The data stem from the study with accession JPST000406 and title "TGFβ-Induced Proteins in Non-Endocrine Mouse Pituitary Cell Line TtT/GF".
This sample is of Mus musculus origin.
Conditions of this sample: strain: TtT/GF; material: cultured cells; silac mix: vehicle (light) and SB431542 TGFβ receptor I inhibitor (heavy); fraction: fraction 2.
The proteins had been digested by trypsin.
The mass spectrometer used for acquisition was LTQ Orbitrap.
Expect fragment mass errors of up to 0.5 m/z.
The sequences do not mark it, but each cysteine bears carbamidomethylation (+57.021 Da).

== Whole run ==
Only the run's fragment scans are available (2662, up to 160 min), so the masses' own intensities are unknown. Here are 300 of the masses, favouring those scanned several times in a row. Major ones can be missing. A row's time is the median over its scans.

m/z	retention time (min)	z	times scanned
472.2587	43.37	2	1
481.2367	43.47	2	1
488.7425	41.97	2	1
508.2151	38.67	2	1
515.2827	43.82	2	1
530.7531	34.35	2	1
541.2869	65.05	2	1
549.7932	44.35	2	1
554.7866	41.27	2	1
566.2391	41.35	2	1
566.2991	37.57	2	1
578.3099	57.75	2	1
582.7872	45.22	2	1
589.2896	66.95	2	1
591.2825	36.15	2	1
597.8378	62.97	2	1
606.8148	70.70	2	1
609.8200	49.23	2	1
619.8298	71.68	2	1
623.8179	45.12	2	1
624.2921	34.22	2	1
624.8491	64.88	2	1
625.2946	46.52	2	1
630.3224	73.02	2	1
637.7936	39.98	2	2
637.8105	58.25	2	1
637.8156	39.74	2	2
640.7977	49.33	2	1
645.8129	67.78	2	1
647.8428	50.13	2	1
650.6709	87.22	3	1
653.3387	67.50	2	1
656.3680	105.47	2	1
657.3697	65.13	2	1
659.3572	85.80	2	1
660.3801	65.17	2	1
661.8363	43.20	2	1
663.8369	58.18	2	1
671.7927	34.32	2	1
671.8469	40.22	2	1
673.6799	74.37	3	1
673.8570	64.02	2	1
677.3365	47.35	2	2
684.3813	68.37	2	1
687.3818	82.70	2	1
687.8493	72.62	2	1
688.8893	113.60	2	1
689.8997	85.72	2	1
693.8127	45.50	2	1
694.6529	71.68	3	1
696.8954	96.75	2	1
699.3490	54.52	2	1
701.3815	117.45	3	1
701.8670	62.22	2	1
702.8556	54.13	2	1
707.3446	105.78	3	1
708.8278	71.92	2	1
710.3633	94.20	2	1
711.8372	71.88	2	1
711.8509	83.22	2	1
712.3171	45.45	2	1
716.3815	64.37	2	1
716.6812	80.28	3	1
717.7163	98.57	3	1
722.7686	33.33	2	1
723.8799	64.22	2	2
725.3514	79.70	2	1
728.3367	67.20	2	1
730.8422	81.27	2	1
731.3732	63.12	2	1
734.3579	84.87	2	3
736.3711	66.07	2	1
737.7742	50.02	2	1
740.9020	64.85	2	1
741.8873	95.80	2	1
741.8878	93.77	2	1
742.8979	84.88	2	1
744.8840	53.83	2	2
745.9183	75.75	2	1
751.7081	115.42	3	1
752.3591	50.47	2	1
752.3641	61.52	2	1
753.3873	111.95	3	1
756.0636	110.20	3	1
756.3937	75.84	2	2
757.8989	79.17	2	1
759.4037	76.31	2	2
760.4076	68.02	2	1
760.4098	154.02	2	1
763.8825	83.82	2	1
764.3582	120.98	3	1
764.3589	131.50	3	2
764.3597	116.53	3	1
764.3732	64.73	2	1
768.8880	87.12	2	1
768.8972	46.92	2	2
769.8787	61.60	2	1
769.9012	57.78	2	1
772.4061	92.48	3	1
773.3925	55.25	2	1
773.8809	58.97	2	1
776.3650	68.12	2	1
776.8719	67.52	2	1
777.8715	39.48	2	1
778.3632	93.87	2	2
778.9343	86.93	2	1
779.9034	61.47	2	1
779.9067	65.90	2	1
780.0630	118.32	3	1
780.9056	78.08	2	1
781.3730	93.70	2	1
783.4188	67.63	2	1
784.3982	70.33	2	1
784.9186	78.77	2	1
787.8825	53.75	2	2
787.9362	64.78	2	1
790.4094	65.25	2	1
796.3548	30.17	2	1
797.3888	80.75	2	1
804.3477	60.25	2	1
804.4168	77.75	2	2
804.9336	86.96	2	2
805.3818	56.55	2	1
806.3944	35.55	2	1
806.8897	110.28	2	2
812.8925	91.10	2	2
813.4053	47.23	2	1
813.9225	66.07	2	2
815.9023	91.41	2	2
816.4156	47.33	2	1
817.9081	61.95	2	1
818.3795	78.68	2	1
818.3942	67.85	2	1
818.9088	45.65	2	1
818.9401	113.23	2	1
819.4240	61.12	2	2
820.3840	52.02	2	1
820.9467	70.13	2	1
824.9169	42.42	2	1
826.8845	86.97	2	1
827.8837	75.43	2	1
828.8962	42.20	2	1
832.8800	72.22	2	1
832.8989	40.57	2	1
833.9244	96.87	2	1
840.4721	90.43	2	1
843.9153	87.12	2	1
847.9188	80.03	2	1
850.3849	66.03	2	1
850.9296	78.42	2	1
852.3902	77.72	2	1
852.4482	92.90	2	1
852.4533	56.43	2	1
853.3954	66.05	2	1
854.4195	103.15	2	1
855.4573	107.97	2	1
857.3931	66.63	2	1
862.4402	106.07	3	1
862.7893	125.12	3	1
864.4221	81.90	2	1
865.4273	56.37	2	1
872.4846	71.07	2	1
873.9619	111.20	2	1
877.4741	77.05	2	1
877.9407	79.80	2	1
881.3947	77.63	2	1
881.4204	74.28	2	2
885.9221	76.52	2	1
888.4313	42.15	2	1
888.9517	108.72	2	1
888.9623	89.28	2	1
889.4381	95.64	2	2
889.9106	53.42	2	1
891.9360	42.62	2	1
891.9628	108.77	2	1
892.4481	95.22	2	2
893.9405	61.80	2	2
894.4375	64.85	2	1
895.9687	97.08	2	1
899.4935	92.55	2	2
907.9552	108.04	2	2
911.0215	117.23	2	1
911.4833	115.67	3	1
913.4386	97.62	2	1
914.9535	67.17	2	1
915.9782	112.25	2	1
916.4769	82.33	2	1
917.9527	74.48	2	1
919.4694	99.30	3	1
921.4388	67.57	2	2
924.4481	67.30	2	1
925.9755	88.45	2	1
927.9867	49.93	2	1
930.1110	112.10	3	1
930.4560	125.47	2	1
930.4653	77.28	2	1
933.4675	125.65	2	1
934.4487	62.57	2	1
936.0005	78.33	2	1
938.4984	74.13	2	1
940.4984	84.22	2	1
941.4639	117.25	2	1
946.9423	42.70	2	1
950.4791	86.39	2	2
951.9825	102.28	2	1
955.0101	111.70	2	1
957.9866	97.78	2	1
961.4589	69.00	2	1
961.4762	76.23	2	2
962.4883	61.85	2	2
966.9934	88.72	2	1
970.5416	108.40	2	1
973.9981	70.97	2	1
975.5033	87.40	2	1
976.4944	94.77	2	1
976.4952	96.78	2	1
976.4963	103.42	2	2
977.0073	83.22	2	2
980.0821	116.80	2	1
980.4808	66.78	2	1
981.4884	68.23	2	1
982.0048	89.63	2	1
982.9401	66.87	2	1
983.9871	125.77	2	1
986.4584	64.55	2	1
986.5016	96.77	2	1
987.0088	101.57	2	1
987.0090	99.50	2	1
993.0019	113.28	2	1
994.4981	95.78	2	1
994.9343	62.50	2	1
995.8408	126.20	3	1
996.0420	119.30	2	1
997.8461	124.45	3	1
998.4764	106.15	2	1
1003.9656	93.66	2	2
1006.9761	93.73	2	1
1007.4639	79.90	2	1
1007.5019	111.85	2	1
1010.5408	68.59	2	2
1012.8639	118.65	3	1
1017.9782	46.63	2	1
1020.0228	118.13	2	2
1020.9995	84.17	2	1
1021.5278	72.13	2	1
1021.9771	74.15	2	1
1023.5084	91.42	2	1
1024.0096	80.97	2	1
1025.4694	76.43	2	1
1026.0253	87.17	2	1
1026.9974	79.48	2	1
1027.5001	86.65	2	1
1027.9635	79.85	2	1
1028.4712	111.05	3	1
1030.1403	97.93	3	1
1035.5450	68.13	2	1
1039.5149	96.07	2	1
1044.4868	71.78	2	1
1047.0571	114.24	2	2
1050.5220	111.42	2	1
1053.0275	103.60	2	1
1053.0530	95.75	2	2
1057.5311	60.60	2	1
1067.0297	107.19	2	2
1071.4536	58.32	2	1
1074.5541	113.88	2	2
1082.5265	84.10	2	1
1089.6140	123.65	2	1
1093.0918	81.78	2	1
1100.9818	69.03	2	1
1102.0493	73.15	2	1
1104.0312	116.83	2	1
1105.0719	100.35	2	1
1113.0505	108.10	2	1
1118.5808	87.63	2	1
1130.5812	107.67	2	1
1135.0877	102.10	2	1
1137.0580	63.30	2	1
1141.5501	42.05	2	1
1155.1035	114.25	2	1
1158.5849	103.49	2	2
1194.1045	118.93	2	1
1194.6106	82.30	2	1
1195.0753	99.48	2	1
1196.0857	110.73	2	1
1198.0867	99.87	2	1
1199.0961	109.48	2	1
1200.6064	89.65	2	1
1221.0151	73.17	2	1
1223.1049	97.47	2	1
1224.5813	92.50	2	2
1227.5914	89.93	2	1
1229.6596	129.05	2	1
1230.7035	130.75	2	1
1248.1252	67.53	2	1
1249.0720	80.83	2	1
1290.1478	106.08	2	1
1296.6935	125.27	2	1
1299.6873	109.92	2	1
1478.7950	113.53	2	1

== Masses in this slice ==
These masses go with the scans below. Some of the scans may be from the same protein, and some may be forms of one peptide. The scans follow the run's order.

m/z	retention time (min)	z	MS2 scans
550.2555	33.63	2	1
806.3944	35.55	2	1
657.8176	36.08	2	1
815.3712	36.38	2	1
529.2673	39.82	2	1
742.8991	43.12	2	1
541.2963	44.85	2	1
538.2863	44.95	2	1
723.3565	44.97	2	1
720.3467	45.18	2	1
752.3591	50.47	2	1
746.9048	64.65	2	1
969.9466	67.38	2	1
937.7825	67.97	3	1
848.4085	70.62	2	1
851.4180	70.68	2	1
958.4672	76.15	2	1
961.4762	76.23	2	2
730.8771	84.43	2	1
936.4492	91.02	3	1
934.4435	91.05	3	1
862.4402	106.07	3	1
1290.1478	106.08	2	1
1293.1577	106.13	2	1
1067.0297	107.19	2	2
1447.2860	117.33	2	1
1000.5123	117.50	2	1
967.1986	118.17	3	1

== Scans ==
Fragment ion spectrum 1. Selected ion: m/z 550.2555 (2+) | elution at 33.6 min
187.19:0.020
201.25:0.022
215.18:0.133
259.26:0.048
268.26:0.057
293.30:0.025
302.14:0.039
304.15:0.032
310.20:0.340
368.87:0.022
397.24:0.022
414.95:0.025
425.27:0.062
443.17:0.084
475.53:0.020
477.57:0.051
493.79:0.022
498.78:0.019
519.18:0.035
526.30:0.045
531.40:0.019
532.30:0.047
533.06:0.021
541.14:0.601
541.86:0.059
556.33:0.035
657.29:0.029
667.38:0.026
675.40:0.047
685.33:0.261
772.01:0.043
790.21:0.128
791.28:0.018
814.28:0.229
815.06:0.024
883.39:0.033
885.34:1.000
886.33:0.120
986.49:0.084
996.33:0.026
Peak annotations: 310.20 y2 +ER(+6.02), 425.27 y3 +D, 556.33 y4 +M, 685.33 y5 +E, 814.28 y6 +E, 885.34 y7 +A, 443.17 y7^2, 986.49 y8 +T, 493.79 y8^2, 215.18 b2 +LT, 675.40 b6, 790.21 b7 +D, 667.38 y5-18, 268.26 b3-18, 397.24 b4-18, 526.30 b5-18, 657.29 b6-18, 187.19 a2, 541.14 precursor-18^2, 791.28 b7 isotope, 886.33 y7 isotope
Candidate peptides:
1. LTAEEMDER(+6.02) [firm]

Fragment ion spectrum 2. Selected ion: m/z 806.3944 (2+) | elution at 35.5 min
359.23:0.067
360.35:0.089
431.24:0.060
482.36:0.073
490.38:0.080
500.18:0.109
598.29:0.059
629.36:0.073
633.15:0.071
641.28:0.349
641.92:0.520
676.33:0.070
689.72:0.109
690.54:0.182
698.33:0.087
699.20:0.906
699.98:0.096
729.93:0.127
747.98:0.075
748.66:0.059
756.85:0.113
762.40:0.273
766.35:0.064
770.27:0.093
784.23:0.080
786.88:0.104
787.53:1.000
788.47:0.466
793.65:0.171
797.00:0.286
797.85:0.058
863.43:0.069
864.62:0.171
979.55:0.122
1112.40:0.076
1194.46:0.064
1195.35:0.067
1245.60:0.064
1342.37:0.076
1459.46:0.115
Peak annotations: 500.18 y4, 629.36 y5 +E, 864.62 y7 +K(+6.02)T, 979.55 y8 +D, 490.38 y8^2, 1195.35 y10 +SE, 598.29 y10^2, 641.92 y11^2 +S, 699.20 y12^2 +D, 756.85 y13^2 +D, 633.15 b6, 1112.40 b10, 1459.46 b13 +FTV, 482.36 y4-18, 690.54 y12-18^2, 1342.37 b12-18, 797.00 precursor-18^2
Candidate peptides:
1. VDDSSEDK(+6.02)TEFTVK(+6.02) [firm]

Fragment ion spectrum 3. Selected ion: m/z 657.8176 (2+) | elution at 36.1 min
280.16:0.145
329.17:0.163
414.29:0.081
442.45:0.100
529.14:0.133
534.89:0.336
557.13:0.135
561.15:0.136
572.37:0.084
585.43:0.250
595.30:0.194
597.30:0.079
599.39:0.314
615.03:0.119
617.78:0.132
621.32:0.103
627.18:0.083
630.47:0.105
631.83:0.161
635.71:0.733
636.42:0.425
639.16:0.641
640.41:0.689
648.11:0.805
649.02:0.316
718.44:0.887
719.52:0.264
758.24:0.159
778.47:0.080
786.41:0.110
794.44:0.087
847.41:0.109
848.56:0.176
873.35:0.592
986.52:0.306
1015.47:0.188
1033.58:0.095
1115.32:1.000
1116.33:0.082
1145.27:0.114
Peak annotations: 529.14 y4, 630.47 y5 +T, 758.24 y6 +Q, 873.35 y7 +D, 986.52 y8 +I, 1115.32 y9 +E, 329.17 b3 +AQE, 557.13 b5 +ID, 786.41 b7 +QT, 1015.47 b9 +ND, 1145.27 b10-17, 414.29 a4, 1116.33 y9 isotope
Candidate peptides:
1. AQEIDQTNDFK(+6.02) [firm]

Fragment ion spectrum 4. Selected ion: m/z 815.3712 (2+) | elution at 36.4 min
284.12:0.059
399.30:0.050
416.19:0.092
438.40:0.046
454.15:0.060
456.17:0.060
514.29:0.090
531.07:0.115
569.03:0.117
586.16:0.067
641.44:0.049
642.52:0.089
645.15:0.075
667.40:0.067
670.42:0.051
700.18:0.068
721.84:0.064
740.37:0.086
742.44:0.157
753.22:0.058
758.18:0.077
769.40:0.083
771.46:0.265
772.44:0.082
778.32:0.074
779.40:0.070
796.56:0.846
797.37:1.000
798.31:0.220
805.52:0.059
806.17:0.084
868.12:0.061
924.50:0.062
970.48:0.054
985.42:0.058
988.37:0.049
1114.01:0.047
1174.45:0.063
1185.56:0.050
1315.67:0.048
Peak annotations: 456.17 y4, 642.52 y5 +W, 985.42 y8 +SQQ, 1185.56 y10 +AE, 645.15 b6, 988.37 b9 +SQQ, 1174.45 b10 +W, 753.22 y6-17, 970.48 b9-18, 806.17 precursor-18^2
Candidate peptides:
1. VSEEAESQQWDTSK(+6.02) [good]

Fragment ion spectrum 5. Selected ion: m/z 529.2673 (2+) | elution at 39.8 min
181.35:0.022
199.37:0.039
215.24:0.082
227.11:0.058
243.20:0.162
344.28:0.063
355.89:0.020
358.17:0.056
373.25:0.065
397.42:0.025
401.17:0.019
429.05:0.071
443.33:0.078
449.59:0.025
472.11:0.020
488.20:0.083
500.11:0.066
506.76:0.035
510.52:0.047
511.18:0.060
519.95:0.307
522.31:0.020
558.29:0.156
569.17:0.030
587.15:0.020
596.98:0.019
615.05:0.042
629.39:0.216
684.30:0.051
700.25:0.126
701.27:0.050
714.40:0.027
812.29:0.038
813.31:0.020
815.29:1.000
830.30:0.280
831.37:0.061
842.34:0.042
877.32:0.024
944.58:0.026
Peak annotations: 344.28 y2 +YR(+6.02), 443.33 y3 +V, 558.29 y4 +D, 629.39 y5 +A, 700.25 y6 +A, 815.29 y7 +D, 944.58 y8 +E, 243.20 b2 +LE, 358.17 b3 +D, 429.05 b4 +A, 500.11 b5 +A, 714.40 b7 +DV, 877.32 b8 +Y, 215.24 a2, 519.95 precursor-18^2, 701.27 y6 isotope
Candidate peptides:
1. LEDAADVYR(+6.02) [firm]

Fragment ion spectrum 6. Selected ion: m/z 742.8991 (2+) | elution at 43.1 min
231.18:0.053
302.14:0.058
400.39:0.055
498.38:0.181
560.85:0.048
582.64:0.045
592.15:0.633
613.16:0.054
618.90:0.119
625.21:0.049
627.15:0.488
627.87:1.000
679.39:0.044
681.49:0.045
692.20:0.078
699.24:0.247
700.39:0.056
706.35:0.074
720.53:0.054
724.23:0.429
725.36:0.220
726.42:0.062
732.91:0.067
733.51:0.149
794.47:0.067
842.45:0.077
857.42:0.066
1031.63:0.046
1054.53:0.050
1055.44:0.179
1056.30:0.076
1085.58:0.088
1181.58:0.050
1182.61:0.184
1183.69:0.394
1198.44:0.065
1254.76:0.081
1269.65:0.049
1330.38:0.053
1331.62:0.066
Peak annotations: 400.39 y3 +LK(+6.02)K(+6.02), 842.45 y7, 1183.69 y10 +PED, 592.15 y10^2, 1254.76 y11 +A, 627.87 y11^2, 231.18 b2 +TE, 302.14 b3 +A, 857.42 b8, 1085.58 b10 +LD, 1198.44 b11 +L, 498.38 y4-17, 618.90 y11-18^2, 625.21 b6-18, 1181.58 b11-17
Candidate peptides:
1. TEAPEDVDLDLK(+6.02)K(+6.02) [firm]

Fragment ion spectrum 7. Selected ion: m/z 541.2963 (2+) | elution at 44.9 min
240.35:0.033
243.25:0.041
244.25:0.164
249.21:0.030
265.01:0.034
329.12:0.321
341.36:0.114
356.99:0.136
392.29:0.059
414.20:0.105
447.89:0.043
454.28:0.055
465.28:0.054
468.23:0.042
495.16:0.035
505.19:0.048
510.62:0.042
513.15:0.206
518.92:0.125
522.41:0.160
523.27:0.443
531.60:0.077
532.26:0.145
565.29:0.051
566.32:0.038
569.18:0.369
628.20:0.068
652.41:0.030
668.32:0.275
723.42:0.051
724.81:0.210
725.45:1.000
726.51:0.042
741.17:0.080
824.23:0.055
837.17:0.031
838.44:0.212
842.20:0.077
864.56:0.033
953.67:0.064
Peak annotations: 341.36 y3 +TSK(+6.02), 454.28 y4 +L, 569.18 y5 +D, 668.32 y6 +V, 725.45 y7 +G, 838.44 y8 +L, 244.25 b3 +AGD, 356.99 b4 +L, 414.20 b5 +G, 513.15 b6 +V, 628.20 b7 +D, 741.17 b8 +L, 842.20 b9 +T, 495.16 b6-18, 723.42 b8-18, 824.23 b9-18, 329.12 a4, 532.26 precursor-18^2, 726.51 y7 isotope
Candidate peptides:
1. AGDLGVDLTSK(+6.02) [firm]

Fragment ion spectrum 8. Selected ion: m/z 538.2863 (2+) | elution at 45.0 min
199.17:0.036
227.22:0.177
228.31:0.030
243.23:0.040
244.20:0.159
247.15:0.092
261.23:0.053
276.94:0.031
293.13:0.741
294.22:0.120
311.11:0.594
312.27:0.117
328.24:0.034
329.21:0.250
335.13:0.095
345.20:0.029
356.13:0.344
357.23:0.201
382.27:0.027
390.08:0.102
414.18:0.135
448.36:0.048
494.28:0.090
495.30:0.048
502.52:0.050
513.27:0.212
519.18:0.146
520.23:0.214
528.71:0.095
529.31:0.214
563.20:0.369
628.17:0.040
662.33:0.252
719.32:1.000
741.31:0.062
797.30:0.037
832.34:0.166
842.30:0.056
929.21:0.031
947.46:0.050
Compared with scan 7, the neutral mass is about 6.02 Da lighter. Recurring here: that scan's b3, b5, b6, b7, b8 and b9. Shifted by that mass: scan 7's y3 to 335.13, y4 to 448.36, y5 to 563.20, y6 to 662.33, y7 to 719.32.
Peak annotations: 335.13 y3 +TSK, 448.36 y4 +L, 563.20 y5 +D, 662.33 y6 +V, 719.32 y7 +G, 832.34 y8 +L, 947.46 y9 +D, 244.20 b3 +AGD, 414.18 b5 +LG, 513.27 b6 +V, 628.17 b7 +D, 741.31 b8 +L, 842.30 b9 +T, 329.21 a4, 529.31 precursor-18^2
Candidate peptides:
1. AGDLGVDLTSK [firm]

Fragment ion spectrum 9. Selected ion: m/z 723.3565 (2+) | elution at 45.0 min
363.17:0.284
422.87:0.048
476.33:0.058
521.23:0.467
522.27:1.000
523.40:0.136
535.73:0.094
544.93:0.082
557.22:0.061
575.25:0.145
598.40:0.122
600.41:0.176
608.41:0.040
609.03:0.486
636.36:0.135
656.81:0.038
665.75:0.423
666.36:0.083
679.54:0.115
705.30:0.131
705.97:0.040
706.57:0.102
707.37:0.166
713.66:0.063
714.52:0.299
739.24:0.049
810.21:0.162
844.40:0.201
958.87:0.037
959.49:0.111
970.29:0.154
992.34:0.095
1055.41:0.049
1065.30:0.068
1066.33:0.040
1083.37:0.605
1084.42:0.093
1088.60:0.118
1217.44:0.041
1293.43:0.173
Peak annotations: 363.17 y3 +PIK(+6.02), 476.33 y4 +I, 636.36 y5 +C, 707.37 y6 +A, 844.40 y7 +H, 422.87 y7^2, 959.49 y8 +D, 1088.60 y9 +E, 544.93 y9^2, 1217.44 y10 +E, 609.03 y10^2, 665.75 y11^2 +L, 739.24 b6, 810.21 b7 +A, 970.29 b8 +C, 1083.37 b9 +I, 1293.43 b11 +PI, 535.73 y9-18^2, 600.41 y10-18^2, 656.81 y11-18^2, 1065.30 b9-18, 1055.41 a9, 714.52 precursor-18^2, 1066.33 b9-18 isotope, 1084.42 b9 isotope
Candidate peptides:
1. DLEEDHACIPIK(+6.02) [firm]

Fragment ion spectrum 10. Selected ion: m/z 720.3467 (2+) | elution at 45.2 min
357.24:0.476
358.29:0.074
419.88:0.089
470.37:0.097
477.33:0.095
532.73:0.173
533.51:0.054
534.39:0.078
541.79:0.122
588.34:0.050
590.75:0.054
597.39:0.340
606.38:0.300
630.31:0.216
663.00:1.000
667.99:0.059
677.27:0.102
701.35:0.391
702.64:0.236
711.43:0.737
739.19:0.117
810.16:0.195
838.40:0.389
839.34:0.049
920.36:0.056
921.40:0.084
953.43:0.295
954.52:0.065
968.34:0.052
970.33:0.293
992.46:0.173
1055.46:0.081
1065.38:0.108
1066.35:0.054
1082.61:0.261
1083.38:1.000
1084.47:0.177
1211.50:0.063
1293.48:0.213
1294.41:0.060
Against scan 9, this peptide measures about 6.02 Da lighter. The peaks in common include scan 9's b6, b7, b8, b9 and b11. Moved by the same mass: scan 9's y3 to 357.24, y4 to 470.37, y5 to 630.31, y6 to 701.35, y7 to 838.40.
Peak annotations: 357.24 y3 +PIK, 470.37 y4 +I, 630.31 y5 +C, 701.35 y6 +A, 838.40 y7 +H, 419.88 y7^2, 953.43 y8 +D, 477.33 y8^2, 1082.61 y9 +E, 541.79 y9^2, 1211.50 y10 +E, 606.38 y10^2, 663.00 y11^2 +L, 739.19 b6, 810.16 b7 +A, 970.33 b8 +C, 1083.38 b9 +I, 590.75 b10^2 +P, 1293.48 b11 +I, 532.73 y9-18^2, 597.39 y10-18^2, 1065.38 b9-18, 711.43 precursor-18^2, 358.29 y3 isotope, 839.34 y7 isotope, 954.52 y8 isotope, 1066.35 b9-18 isotope, 1084.47 b9 isotope, 1294.41 b11 isotope
Candidate peptides:
1. DLEEDHACIPIK [firm]

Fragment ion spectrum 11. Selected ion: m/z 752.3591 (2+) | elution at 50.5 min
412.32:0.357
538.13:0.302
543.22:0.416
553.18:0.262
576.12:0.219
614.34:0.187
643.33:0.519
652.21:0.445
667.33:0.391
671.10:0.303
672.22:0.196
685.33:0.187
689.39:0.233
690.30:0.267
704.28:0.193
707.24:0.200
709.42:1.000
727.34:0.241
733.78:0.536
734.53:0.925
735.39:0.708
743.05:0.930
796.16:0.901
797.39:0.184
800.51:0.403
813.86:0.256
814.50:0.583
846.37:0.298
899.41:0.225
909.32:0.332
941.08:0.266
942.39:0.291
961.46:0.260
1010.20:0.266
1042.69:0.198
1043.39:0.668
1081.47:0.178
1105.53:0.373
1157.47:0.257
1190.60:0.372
Peak annotations: 727.34 y6, 814.50 y7 +S, 942.39 y8 +Q, 1043.39 y9 +T, 1190.60 y10 +F, 652.21 y11^2 +L, 690.30 b6, 743.05 precursor-18^2
Candidate peptides:
1. AELFTQSCADLDK(+6.02) [firm]

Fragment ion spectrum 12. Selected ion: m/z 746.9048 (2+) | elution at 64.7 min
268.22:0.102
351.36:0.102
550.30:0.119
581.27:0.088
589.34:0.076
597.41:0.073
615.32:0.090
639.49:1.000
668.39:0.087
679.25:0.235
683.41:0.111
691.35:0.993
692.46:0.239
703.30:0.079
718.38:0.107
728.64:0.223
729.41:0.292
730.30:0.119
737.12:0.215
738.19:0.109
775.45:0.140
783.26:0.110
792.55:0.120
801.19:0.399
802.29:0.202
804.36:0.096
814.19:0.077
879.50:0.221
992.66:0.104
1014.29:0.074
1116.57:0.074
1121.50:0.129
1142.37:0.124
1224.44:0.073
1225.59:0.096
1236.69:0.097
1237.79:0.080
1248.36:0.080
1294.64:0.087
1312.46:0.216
Peak annotations: 351.36 y3 +GIR(+6.02), 550.30 y5 +AQ, 679.25 y6 +E, 792.55 y7 +L, 879.50 y8 +S, 992.66 y9 +L, 1121.50 y10 +E, 814.19 b7, 1014.29 b9 +EA, 1142.37 b10 +Q, 1312.46 b12 +GI, 775.45 y7-17, 683.41 b6-18, 1294.64 b12-18
Candidate peptides:
1. ELEELSLEAQGIR(+6.02) [firm]

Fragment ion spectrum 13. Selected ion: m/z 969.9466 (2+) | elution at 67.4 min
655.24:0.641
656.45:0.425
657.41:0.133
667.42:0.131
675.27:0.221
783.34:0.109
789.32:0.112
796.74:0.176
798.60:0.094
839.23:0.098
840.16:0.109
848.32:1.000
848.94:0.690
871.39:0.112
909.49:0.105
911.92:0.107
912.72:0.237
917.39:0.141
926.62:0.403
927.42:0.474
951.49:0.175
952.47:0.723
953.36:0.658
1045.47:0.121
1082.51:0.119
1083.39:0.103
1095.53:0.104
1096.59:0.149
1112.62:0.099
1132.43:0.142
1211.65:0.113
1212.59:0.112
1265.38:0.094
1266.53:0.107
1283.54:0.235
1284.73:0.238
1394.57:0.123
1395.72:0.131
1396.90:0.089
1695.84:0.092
Peak annotations: 675.27 y6, 917.39 y8 +EI, 1045.47 y10 +GA, 1132.43 y11 +S, 1394.57 y13 +DF, 1695.84 y16 +PGF, 848.32 y16^2, 789.32 b7-18, 1395.72 y13 isotope
Candidate peptides:
1. ENPGFDFSGAEISGNYTK(+6.02) [good]

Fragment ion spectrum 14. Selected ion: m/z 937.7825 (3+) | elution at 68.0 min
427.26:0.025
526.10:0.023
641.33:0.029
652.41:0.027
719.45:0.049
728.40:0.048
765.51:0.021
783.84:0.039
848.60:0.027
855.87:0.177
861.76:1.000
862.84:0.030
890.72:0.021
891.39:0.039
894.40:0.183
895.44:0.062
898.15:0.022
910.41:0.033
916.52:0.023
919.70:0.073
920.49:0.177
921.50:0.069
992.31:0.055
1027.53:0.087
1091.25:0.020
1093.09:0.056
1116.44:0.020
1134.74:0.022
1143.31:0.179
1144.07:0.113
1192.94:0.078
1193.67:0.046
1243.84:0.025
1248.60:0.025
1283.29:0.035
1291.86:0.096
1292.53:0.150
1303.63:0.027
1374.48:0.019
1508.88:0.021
Peak annotations: 641.33 y6, 728.40 y7 +S, 891.39 y8 +Y, 1303.63 y12, 652.41 y12^2, 719.45 y13^2 +K(+6.02), 783.84 y14^2 +E, 848.60 y15^2 +E, 898.15 y16^2 +V, 1027.53 y18^2 +MQ, 1093.09 y19^2 +M, 1243.84 y22^2 +TVT, 1292.53 y23^2 +P, 861.76 y23^3, 1116.44 b10, 1374.48 b12 +EE, 1508.88 b13 +K(+6.02), 910.41 b16^2 +PDV, 1283.29 y23-18^2, 855.87 y23-18^3, 894.40 y24-18^3 or y24-17^3, 1143.31 y20^2 or b20^2
Candidate peptides:
1. IDPTVTMMQVEEK(+6.02)PDVTYSDVGGCK(+6.02) [firm]

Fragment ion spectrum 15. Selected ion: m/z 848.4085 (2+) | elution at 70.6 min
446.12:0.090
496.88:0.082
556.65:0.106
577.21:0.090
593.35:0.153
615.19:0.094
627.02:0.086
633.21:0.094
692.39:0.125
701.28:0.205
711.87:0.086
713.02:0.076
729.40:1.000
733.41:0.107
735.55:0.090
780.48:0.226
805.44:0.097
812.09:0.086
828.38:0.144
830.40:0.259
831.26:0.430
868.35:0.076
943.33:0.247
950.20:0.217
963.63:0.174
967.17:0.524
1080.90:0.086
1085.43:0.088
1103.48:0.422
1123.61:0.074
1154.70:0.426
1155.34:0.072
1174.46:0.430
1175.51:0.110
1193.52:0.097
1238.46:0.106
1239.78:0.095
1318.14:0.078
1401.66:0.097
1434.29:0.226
Peak annotations: 729.40 y6, 828.38 y7 +V, 943.33 y8 +D, 1103.48 y9 +C, 1174.46 y10 +A, 1401.66 y12 +QV, 701.28 y12^2, 593.35 b5, 868.35 b7 +CD, 1193.52 b10 +VPE, 615.19 y5-17, 1085.43 y9-18, 692.39 y12-18^2
Candidate peptides:
1. FFQVACDVPELQDK [firm]

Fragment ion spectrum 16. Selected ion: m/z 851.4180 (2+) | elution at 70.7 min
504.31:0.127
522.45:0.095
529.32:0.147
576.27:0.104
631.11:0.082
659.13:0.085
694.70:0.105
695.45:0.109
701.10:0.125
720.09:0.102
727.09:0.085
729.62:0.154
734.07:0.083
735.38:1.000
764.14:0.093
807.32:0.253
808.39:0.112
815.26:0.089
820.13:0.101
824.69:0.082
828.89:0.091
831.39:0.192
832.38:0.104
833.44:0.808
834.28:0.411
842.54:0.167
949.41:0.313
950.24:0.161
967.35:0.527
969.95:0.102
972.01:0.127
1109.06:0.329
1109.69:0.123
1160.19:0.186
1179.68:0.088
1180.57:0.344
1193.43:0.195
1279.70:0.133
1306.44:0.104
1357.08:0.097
Against scan 15, this peptide measures about 6.02 Da heavier. Shared peaks include that scan's b10. Shifted by that mass: that scan's y6 to 735.38, y8 to 949.41, y9 to 1109.06, y10 to 1180.57.
Peak annotations: 735.38 y6, 949.41 y8 +DV, 1109.06 y9 +C, 1180.57 y10 +A, 1279.70 y11 +V, 522.45 b4, 967.35 b8, 1193.43 b10 +PE, 1306.44 b11 +L, 504.31 b4-18, 576.27 b5-17, 842.54 precursor-18^2, 950.24 y8 isotope
Candidate peptides:
1. FFQVACDVPELQDK(+6.02) [firm]

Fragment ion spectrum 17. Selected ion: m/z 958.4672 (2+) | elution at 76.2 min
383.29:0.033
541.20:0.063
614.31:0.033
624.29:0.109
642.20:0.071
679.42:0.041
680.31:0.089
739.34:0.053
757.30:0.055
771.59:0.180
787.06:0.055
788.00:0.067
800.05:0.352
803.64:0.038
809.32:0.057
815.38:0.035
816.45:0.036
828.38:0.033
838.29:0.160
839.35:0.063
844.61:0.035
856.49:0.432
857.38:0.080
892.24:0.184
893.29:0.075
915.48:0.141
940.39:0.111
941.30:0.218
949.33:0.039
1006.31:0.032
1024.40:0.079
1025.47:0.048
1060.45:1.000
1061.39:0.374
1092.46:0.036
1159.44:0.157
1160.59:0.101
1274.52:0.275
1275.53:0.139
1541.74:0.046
Peak annotations: 680.31 y6, 892.24 y8 +PD, 1060.45 y10 +PA, 1159.44 y11 +V, 1274.52 y12 +D, 1541.74 y15 +PGI, 771.59 y15^2, 800.05 y16^2 +G, 642.20 b7, 757.30 b8 +D, 1024.40 b11 +VPA, 624.29 b7-18, 739.34 b8-18, 838.29 b9-18, 1006.31 b11-18, 614.31 a7, 828.38 a9, 856.49 b9 or y17^2, 949.33 precursor-18^2, 839.35 b9-18 isotope, 893.29 y8 isotope, 1025.47 b11 isotope, 1061.39 y10 isotope, 1160.59 y11 isotope, 1275.53 y12 isotope
Candidate peptides:
1. GFIGPGIDVPAPDMSTGER [good]

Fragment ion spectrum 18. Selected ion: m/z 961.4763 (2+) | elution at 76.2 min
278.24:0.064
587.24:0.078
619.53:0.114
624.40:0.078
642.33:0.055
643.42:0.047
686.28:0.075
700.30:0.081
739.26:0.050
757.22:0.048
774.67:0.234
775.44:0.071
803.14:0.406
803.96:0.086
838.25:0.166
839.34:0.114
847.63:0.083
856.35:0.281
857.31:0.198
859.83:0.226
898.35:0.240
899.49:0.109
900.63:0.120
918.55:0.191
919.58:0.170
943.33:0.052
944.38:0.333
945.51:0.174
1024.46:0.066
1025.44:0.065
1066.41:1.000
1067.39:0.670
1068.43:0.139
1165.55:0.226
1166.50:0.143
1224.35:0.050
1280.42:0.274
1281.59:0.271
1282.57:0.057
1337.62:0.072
Relative to scan 17, this peptide measures about 6.02 Da heavier. Recurring here: that scan's b7, b8 and b11. Moved by the same mass: that scan's y6 to 686.28, y8 to 898.35, y10 to 1066.41, y11 to 1165.55, y12 to 1280.42.
Peak annotations: 686.28 y6, 898.35 y8 +PD, 1066.41 y10 +PA, 1165.55 y11 +V, 1280.42 y12 +D, 774.67 y15^2 +PGI, 803.14 y16^2 +G, 859.83 y17^2 +I, 642.33 b7, 757.22 b8 +D, 856.35 b9 +V, 1024.46 b11 +PA, 624.40 b7-18, 739.26 b8-18, 857.31 b9 isotope, 899.49 y8 isotope, 1067.39 y10 isotope, 1166.50 y11 isotope, 1281.59 y12 isotope
Candidate peptides:
1. GFIGPGIDVPAPDMSTGER(+6.02) [good]

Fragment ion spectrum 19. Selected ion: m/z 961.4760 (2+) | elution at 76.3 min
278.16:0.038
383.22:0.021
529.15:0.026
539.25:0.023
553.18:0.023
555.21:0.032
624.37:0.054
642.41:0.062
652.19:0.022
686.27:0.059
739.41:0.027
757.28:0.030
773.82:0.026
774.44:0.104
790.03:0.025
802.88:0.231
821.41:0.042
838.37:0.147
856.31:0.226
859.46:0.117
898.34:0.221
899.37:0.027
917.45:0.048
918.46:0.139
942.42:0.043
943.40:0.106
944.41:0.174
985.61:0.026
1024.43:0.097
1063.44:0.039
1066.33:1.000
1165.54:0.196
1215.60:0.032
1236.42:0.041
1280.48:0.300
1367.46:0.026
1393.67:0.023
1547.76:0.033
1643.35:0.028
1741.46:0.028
The same precursor as scan 18 and at about the same time. Shared peaks include that scan's y6, y8, y10, y11, y12, y15^2, y16^2 and y17^2.
Peak annotations: 555.21 y5, 686.27 y6 +M, 898.34 y8 +PD, 1066.33 y10 +PA, 1165.54 y11 +V, 1280.48 y12 +D, 1393.67 y13 +I, 1547.76 y15 +PG, 774.44 y15^2, 802.88 y16^2 +G, 859.46 y17^2 +I, 529.15 b6, 642.41 b7 +I, 757.28 b8 +D, 856.31 b9 +V, 1024.43 b11 +PA, 1236.42 b13 +PD, 1367.46 b14 +M, 624.37 b7-18, 739.41 b8-18, 838.37 b9-18, 899.37 y8 isotope
Candidate peptides:
1. GFIGPGIDVPAPDMSTGER(+6.02) [firm]

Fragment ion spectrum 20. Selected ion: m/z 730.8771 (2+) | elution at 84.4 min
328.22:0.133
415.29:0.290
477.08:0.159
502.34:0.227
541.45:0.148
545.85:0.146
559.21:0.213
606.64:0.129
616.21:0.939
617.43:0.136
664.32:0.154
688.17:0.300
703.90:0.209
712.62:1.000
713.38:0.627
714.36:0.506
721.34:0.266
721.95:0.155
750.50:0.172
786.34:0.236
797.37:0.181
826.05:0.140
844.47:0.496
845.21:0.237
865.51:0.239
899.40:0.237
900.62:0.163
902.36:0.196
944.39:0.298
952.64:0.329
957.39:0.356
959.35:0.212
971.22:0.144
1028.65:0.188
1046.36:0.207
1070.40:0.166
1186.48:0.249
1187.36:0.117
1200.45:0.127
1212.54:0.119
Peak annotations: 328.22 y2 +FR(+6.02), 415.29 y3 +S, 502.34 y4 +S, 559.21 y5 +G, 616.21 y6 +G, 844.47 y8 +DL, 957.39 y9 +L, 1028.65 y10 +A, 845.21 b8, 902.36 b9 +G, 959.35 b10 +G, 1046.36 b11 +S, 721.95 precursor-18^2
Candidate peptides:
1. GDFIALDLGGSSFR(+6.02) [firm]

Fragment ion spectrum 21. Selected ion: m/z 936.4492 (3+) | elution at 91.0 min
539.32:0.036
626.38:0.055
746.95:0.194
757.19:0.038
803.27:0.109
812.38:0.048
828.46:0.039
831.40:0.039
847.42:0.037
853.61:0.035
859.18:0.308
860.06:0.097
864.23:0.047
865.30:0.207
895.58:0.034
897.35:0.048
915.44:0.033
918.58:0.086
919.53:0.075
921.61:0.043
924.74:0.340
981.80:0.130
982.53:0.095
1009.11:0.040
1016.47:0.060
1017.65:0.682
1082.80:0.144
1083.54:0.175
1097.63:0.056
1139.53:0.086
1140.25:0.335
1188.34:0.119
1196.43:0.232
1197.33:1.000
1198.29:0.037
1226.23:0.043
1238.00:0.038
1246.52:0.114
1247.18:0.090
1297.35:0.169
Peak annotations: 539.32 y4, 895.58 y8, 1097.63 y10 +SD, 746.95 y14^2, 803.27 y15^2 +I, 924.74 y17^2 +EL, 981.80 y18^2 +D, 1017.65 y19^2 +A, 1082.80 y20^2 +M, 1140.25 y21^2 +N, 1197.33 y22^2 +N, 1246.52 y23^2 +V, 1297.35 y24^2 +T, 865.30 y24^3, 915.44 y17-18^2, 1188.34 y22-18^2, 626.38 b6-17, 828.46 b8-17, 1226.23 b24-18^2
Candidate peptides:
1. VDTVNNMADELINSGHSDAATIAEWK(+6.02) [firm]

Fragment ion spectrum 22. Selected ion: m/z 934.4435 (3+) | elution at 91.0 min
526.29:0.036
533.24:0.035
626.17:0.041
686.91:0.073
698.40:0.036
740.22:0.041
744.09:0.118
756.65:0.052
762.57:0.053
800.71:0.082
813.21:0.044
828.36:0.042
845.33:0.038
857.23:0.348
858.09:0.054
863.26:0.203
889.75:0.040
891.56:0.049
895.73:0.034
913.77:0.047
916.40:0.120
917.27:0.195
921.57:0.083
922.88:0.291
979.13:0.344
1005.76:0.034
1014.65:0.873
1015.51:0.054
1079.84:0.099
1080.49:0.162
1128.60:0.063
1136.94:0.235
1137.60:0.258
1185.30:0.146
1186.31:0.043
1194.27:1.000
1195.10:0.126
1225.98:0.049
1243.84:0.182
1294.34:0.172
Against scan 21, the neutral mass is about 6.02 Da lighter. Moved by the same mass, divided by the ion's charge: that scan's y4 to 533.24, y14^2 to 744.09, y15^2 to 800.71, y17^2 to 921.57, y18^2 to 979.13.
Peak annotations: 533.24 y4, 686.91 y13^2, 744.09 y14^2 +N, 800.71 y15^2 +I, 857.23 y16^2 +L, 921.57 y17^2 +E, 979.13 y18^2 +D, 1014.65 y19^2 +A, 1080.49 y20^2 +M, 1136.94 y21^2 +N, 1194.27 y22^2 +N, 1243.84 y23^2 +V, 1294.34 y24^2 +T, 863.26 y24^3, 845.33 b8, 828.36 b8-17
Candidate peptides:
1. VDTVNNMADELINSGHSDAATIAEWK [firm]

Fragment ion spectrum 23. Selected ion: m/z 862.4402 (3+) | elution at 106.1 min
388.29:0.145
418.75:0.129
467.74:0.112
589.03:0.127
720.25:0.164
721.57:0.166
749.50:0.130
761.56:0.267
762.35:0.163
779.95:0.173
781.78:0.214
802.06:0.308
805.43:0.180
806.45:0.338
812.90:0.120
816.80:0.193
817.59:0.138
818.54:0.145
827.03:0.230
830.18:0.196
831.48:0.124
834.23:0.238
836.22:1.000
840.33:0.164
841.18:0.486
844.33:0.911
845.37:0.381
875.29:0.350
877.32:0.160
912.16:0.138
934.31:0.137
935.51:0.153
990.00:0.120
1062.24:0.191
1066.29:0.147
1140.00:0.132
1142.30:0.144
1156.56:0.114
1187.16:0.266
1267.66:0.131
Peak annotations: 836.22 y7, 418.75 y7^2, 935.51 y8 +V, 589.03 y10^2 +IQ, 1187.16 y21^2, 875.29 b16^2
Candidate peptides:
1. VLPAQATEYAFAFIQVPQDEDAR(+6.02) [tentative]

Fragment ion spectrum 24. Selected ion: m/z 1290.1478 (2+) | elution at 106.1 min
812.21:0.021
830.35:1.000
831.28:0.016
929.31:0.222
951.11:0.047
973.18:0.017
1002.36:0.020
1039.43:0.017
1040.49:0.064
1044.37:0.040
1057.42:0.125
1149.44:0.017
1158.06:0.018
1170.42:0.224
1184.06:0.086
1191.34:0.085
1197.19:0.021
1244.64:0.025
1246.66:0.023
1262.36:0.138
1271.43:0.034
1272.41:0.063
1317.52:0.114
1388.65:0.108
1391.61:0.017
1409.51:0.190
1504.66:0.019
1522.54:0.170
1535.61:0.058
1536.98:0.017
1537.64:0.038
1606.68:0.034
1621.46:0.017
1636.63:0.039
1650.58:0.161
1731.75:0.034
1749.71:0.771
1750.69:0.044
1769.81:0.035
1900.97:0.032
Peak annotations: 830.35 y7, 929.31 y8 +V, 1057.42 y9 +Q, 1170.42 y10 +I, 1317.52 y11 +F, 1388.65 y12 +A, 1535.61 y13 +F, 1606.68 y14 +A, 1769.81 y15 +Y, 1184.06 y21^2, 1044.37 b10, 1191.34 b11 +F, 1262.36 b12 +A, 1409.51 b13 +F, 1522.54 b14 +I, 1650.58 b15 +Q, 1749.71 b16 +V, 812.21 y7-18, 1040.49 y9-17, 1244.64 b12-18, 1391.61 b13-18, 1504.66 b14-18, 1731.75 b16-18, 831.28 y7 isotope, 1750.69 b16 isotope
Candidate peptides:
1. VLPAQATEYAFAFIQVPQDEDAR [good]

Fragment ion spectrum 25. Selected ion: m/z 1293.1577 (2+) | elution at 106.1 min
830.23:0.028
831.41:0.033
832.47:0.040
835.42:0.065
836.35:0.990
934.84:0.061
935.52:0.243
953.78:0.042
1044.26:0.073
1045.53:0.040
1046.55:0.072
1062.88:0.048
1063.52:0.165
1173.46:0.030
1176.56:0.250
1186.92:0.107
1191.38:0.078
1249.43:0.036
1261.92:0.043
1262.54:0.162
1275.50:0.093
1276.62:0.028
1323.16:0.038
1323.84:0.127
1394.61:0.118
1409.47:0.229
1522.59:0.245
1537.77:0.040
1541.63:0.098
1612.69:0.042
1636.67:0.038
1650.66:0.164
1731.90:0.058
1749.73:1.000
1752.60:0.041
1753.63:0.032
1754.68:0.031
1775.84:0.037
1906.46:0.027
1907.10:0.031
Against scan 24, the neutral mass is about 6.02 Da heavier. Recurring here: scan 24's b10, b11, b12, b13, b14, b15 and b16. Shifted by that mass: that scan's y7 to 836.35, y8 to 935.52, y9 to 1063.52, y10 to 1176.56, y11 to 1323.84.
Peak annotations: 836.35 y7, 935.52 y8 +V, 1063.52 y9 +Q, 1176.56 y10 +I, 1323.84 y11 +F, 1394.61 y12 +A, 1541.63 y13 +F, 1612.69 y14 +A, 1775.84 y15 +Y, 1186.92 y21^2, 1044.26 b10, 1191.38 b11 +F, 1262.54 b12 +A, 1409.47 b13 +F, 1522.59 b14 +I, 1650.66 b15 +Q, 1749.73 b16 +V, 1045.53 y9-18, 1173.46 b11-18, 1731.90 b16-18
Candidate peptides:
1. VLPAQATEYAFAFIQVPQDEDAR(+6.02) [good]

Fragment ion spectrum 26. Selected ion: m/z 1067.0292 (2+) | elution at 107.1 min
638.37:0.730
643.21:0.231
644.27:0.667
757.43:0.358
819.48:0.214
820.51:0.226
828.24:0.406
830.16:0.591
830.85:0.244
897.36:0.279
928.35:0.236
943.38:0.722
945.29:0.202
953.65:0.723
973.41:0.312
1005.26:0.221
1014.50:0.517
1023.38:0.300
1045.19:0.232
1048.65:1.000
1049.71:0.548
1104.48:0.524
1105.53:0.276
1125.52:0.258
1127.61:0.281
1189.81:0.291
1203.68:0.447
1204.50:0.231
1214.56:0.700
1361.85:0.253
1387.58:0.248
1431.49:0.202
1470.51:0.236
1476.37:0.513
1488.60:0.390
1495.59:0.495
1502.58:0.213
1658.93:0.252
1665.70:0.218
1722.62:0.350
Peak annotations: 638.37 y5, 1125.52 y9, 1387.58 y11 +DF, 1502.58 y12 +D, 1665.70 y13 +Y, 1722.62 y14 +G, 897.36 y15^2 +A, 1495.59 b13, 1104.48 b10-18
Candidate peptides:
1. LLLAGYDDFNCNVWDALK(+6.02) [good]

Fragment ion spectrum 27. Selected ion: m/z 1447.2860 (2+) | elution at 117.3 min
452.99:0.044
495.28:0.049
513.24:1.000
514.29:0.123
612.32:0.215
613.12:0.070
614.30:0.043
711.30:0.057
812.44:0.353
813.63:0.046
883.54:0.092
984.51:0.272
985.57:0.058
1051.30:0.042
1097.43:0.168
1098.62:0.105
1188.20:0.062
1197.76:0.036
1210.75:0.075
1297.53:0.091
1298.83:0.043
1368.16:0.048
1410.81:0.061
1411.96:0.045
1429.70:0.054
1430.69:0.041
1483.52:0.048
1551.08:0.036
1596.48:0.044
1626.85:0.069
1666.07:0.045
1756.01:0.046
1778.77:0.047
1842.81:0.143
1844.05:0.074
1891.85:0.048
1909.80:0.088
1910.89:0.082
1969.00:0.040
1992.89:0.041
Peak annotations: 513.24 y5, 612.32 y6 +V, 812.44 y8 +TV, 883.54 y9 +A, 984.51 y10 +T, 1097.43 y11 +L, 1210.75 y12 +L, 1297.53 y13 +S, 1410.81 y14 +L, 1626.85 y16 +TD, 1756.01 y17 +E, 1842.81 y18 +S, 1051.30 b11, 1483.52 b15, 1909.80 b19, 495.28 y5-18, 1188.20 y23-18^2, 1778.77 b18-18, 1891.85 b19-18, 1992.89 b20-18, 514.29 y5 isotope, 613.12 y6 isotope, 813.63 y8 isotope, 985.57 y10 isotope, 1098.62 y11 isotope, 1411.96 y14 isotope, 1910.89 b19 isotope
Candidate peptides:
1. VGSAADIPINISETDLSLLTATVVPPSGR [firm]

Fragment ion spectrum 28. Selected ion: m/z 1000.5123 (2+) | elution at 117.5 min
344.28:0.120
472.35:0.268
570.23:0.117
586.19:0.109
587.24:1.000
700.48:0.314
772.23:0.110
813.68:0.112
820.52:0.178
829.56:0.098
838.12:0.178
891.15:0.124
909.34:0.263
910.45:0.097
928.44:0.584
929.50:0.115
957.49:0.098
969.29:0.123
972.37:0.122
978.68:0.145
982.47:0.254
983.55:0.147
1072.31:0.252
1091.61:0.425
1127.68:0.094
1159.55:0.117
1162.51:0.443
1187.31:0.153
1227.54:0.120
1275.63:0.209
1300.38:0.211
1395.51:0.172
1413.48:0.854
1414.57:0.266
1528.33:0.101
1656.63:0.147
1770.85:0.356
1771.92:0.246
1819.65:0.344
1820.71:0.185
Peak annotations: 344.28 y2 +YR(+6.02), 472.35 y3 +Q, 587.24 y4 +D, 700.48 y5 +L, 928.44 y7 +DI, 1091.61 y8 +Y, 1162.51 y9 +A, 1275.63 y10 +L, 838.12 b7, 909.34 b8 +A, 1072.31 b9 +Y, 1187.31 b10 +D, 1300.38 b11 +I, 1413.48 b12 +L, 1656.63 b14 +DQ, 1819.65 b15 +Y, 570.23 y4-17, 1395.51 b12-18, 910.45 b8 isotope, 929.50 y7 isotope, 1414.57 b12 isotope, 1820.71 b15 isotope
Candidate peptides:
1. VTYVDFLAYDILDQYR(+6.02) [firm]

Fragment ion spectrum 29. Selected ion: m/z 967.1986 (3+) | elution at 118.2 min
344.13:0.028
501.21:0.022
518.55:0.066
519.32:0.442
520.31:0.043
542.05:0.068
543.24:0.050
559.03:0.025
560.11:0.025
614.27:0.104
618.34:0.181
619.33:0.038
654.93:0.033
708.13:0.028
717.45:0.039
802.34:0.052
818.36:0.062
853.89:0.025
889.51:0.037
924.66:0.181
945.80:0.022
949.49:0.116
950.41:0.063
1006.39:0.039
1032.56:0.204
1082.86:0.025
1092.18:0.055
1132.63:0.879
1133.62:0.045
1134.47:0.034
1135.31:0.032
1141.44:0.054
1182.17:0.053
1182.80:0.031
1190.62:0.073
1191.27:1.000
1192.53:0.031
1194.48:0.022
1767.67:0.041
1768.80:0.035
Against scan 27, this peptide measures about 6.02 Da heavier. Shifted by that mass: that scan's y5 to 519.32, y6 to 618.34, y8 to 818.36, y9 to 889.51.
Peak annotations: 519.32 y5, 618.34 y6 +V, 717.45 y7 +V, 818.36 y8 +T, 889.51 y9 +A, 924.66 y18^2, 501.21 b6, 614.27 b7 +I, 1092.18 b22^2, 1191.27 b24^2 +VV, 1032.56 b21-18^2, 1132.63 b23-18^2, 1182.17 b24-18^2, 520.31 y5 isotope, 619.33 y6 isotope
Candidate peptides:
1. VGSAADIPINISETDLSLLTATVVPPSGR(+6.02) [good]

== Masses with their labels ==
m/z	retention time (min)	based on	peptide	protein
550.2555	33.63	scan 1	LTAEEMDER(+6.02)	Iqgap1
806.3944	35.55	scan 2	VDDSSEDK(+6.02)TEFTVK(+6.02)	Aars1
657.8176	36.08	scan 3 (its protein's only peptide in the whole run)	AQEIDQTNDFK(+6.02)	Ivd (rests on one peptide)
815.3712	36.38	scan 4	VSEEAESQQWDTSK(+6.02)	Sptbn1
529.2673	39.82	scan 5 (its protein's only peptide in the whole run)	LEDAADVYR(+6.02)	Naa15 (rests on one peptide)
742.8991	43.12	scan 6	TEAPEDVDLDLK(+6.02)K(+6.02)	Lima1
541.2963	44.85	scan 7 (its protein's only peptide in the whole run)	AGDLGVDLTSK(+6.02)	Etfb (rests on one peptide)
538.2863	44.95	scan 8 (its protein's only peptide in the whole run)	AGDLGVDLTSK	Etfb (rests on one peptide)
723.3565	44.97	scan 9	DLEEDHACIPIK(+6.02)	Eef2
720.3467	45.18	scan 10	DLEEDHACIPIK	Eef2
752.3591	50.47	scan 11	AELFTQSCADLDK(+6.02)	Sptbn1
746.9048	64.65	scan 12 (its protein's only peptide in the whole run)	ELEELSLEAQGIR(+6.02)	Eif5b (rests on one peptide)
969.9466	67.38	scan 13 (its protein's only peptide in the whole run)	ENPGFDFSGAEISGNYTK(+6.02)	Nudcd2 (rests on one peptide)
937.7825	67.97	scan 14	IDPTVTMMQVEEK(+6.02)PDVTYSDVGGCK(+6.02)	Psmc2
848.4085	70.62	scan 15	FFQVACDVPELQDK	Iqgap1
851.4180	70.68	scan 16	FFQVACDVPELQDK(+6.02)	Iqgap1
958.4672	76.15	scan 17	GFIGPGIDVPAPDMSTGER	Glud1
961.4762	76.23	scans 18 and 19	GFIGPGIDVPAPDMSTGER(+6.02)	Glud1
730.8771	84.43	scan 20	GDFIALDLGGSSFR(+6.02)	Hk1
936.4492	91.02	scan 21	VDTVNNMADELINSGHSDAATIAEWK(+6.02)	Sptbn1
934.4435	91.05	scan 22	VDTVNNMADELINSGHSDAATIAEWK	Sptbn1
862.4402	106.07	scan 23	VLPAQATEYAFAFIQVPQDEDAR(+6.02) (uncertain)	Snd1, if the peptide is right
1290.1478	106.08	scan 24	VLPAQATEYAFAFIQVPQDEDAR	Snd1
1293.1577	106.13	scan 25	VLPAQATEYAFAFIQVPQDEDAR(+6.02)	Snd1
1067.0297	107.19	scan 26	LLLAGYDDFNCNVWDALK(+6.02)	Gnb1
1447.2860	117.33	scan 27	VGSAADIPINISETDLSLLTATVVPPSGR	Flna
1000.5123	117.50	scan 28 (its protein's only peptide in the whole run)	VTYVDFLAYDILDQYR(+6.02)	Gstm1 (or a close relative) (rests on one peptide)
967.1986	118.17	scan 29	VGSAADIPINISETDLSLLTATVVPPSGR(+6.02)	Flna

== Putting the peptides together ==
- Scans 1, 15 and 16: 2 peptides of Ras GTPase-activating-like protein IQGAP1 (Iqgap1, Q9JKF1). These scans cover residues 26-34 and 1265-1278 of its 1657 residues.
- Scans 4, 11, 21 and 22: 3 peptides of Spectrin beta chain, non-erythrocytic 1 (Sptbn1, Q62261). These scans cover residues 1382-1394, 1755-1780 and 2109-2122 of its 2363 residues.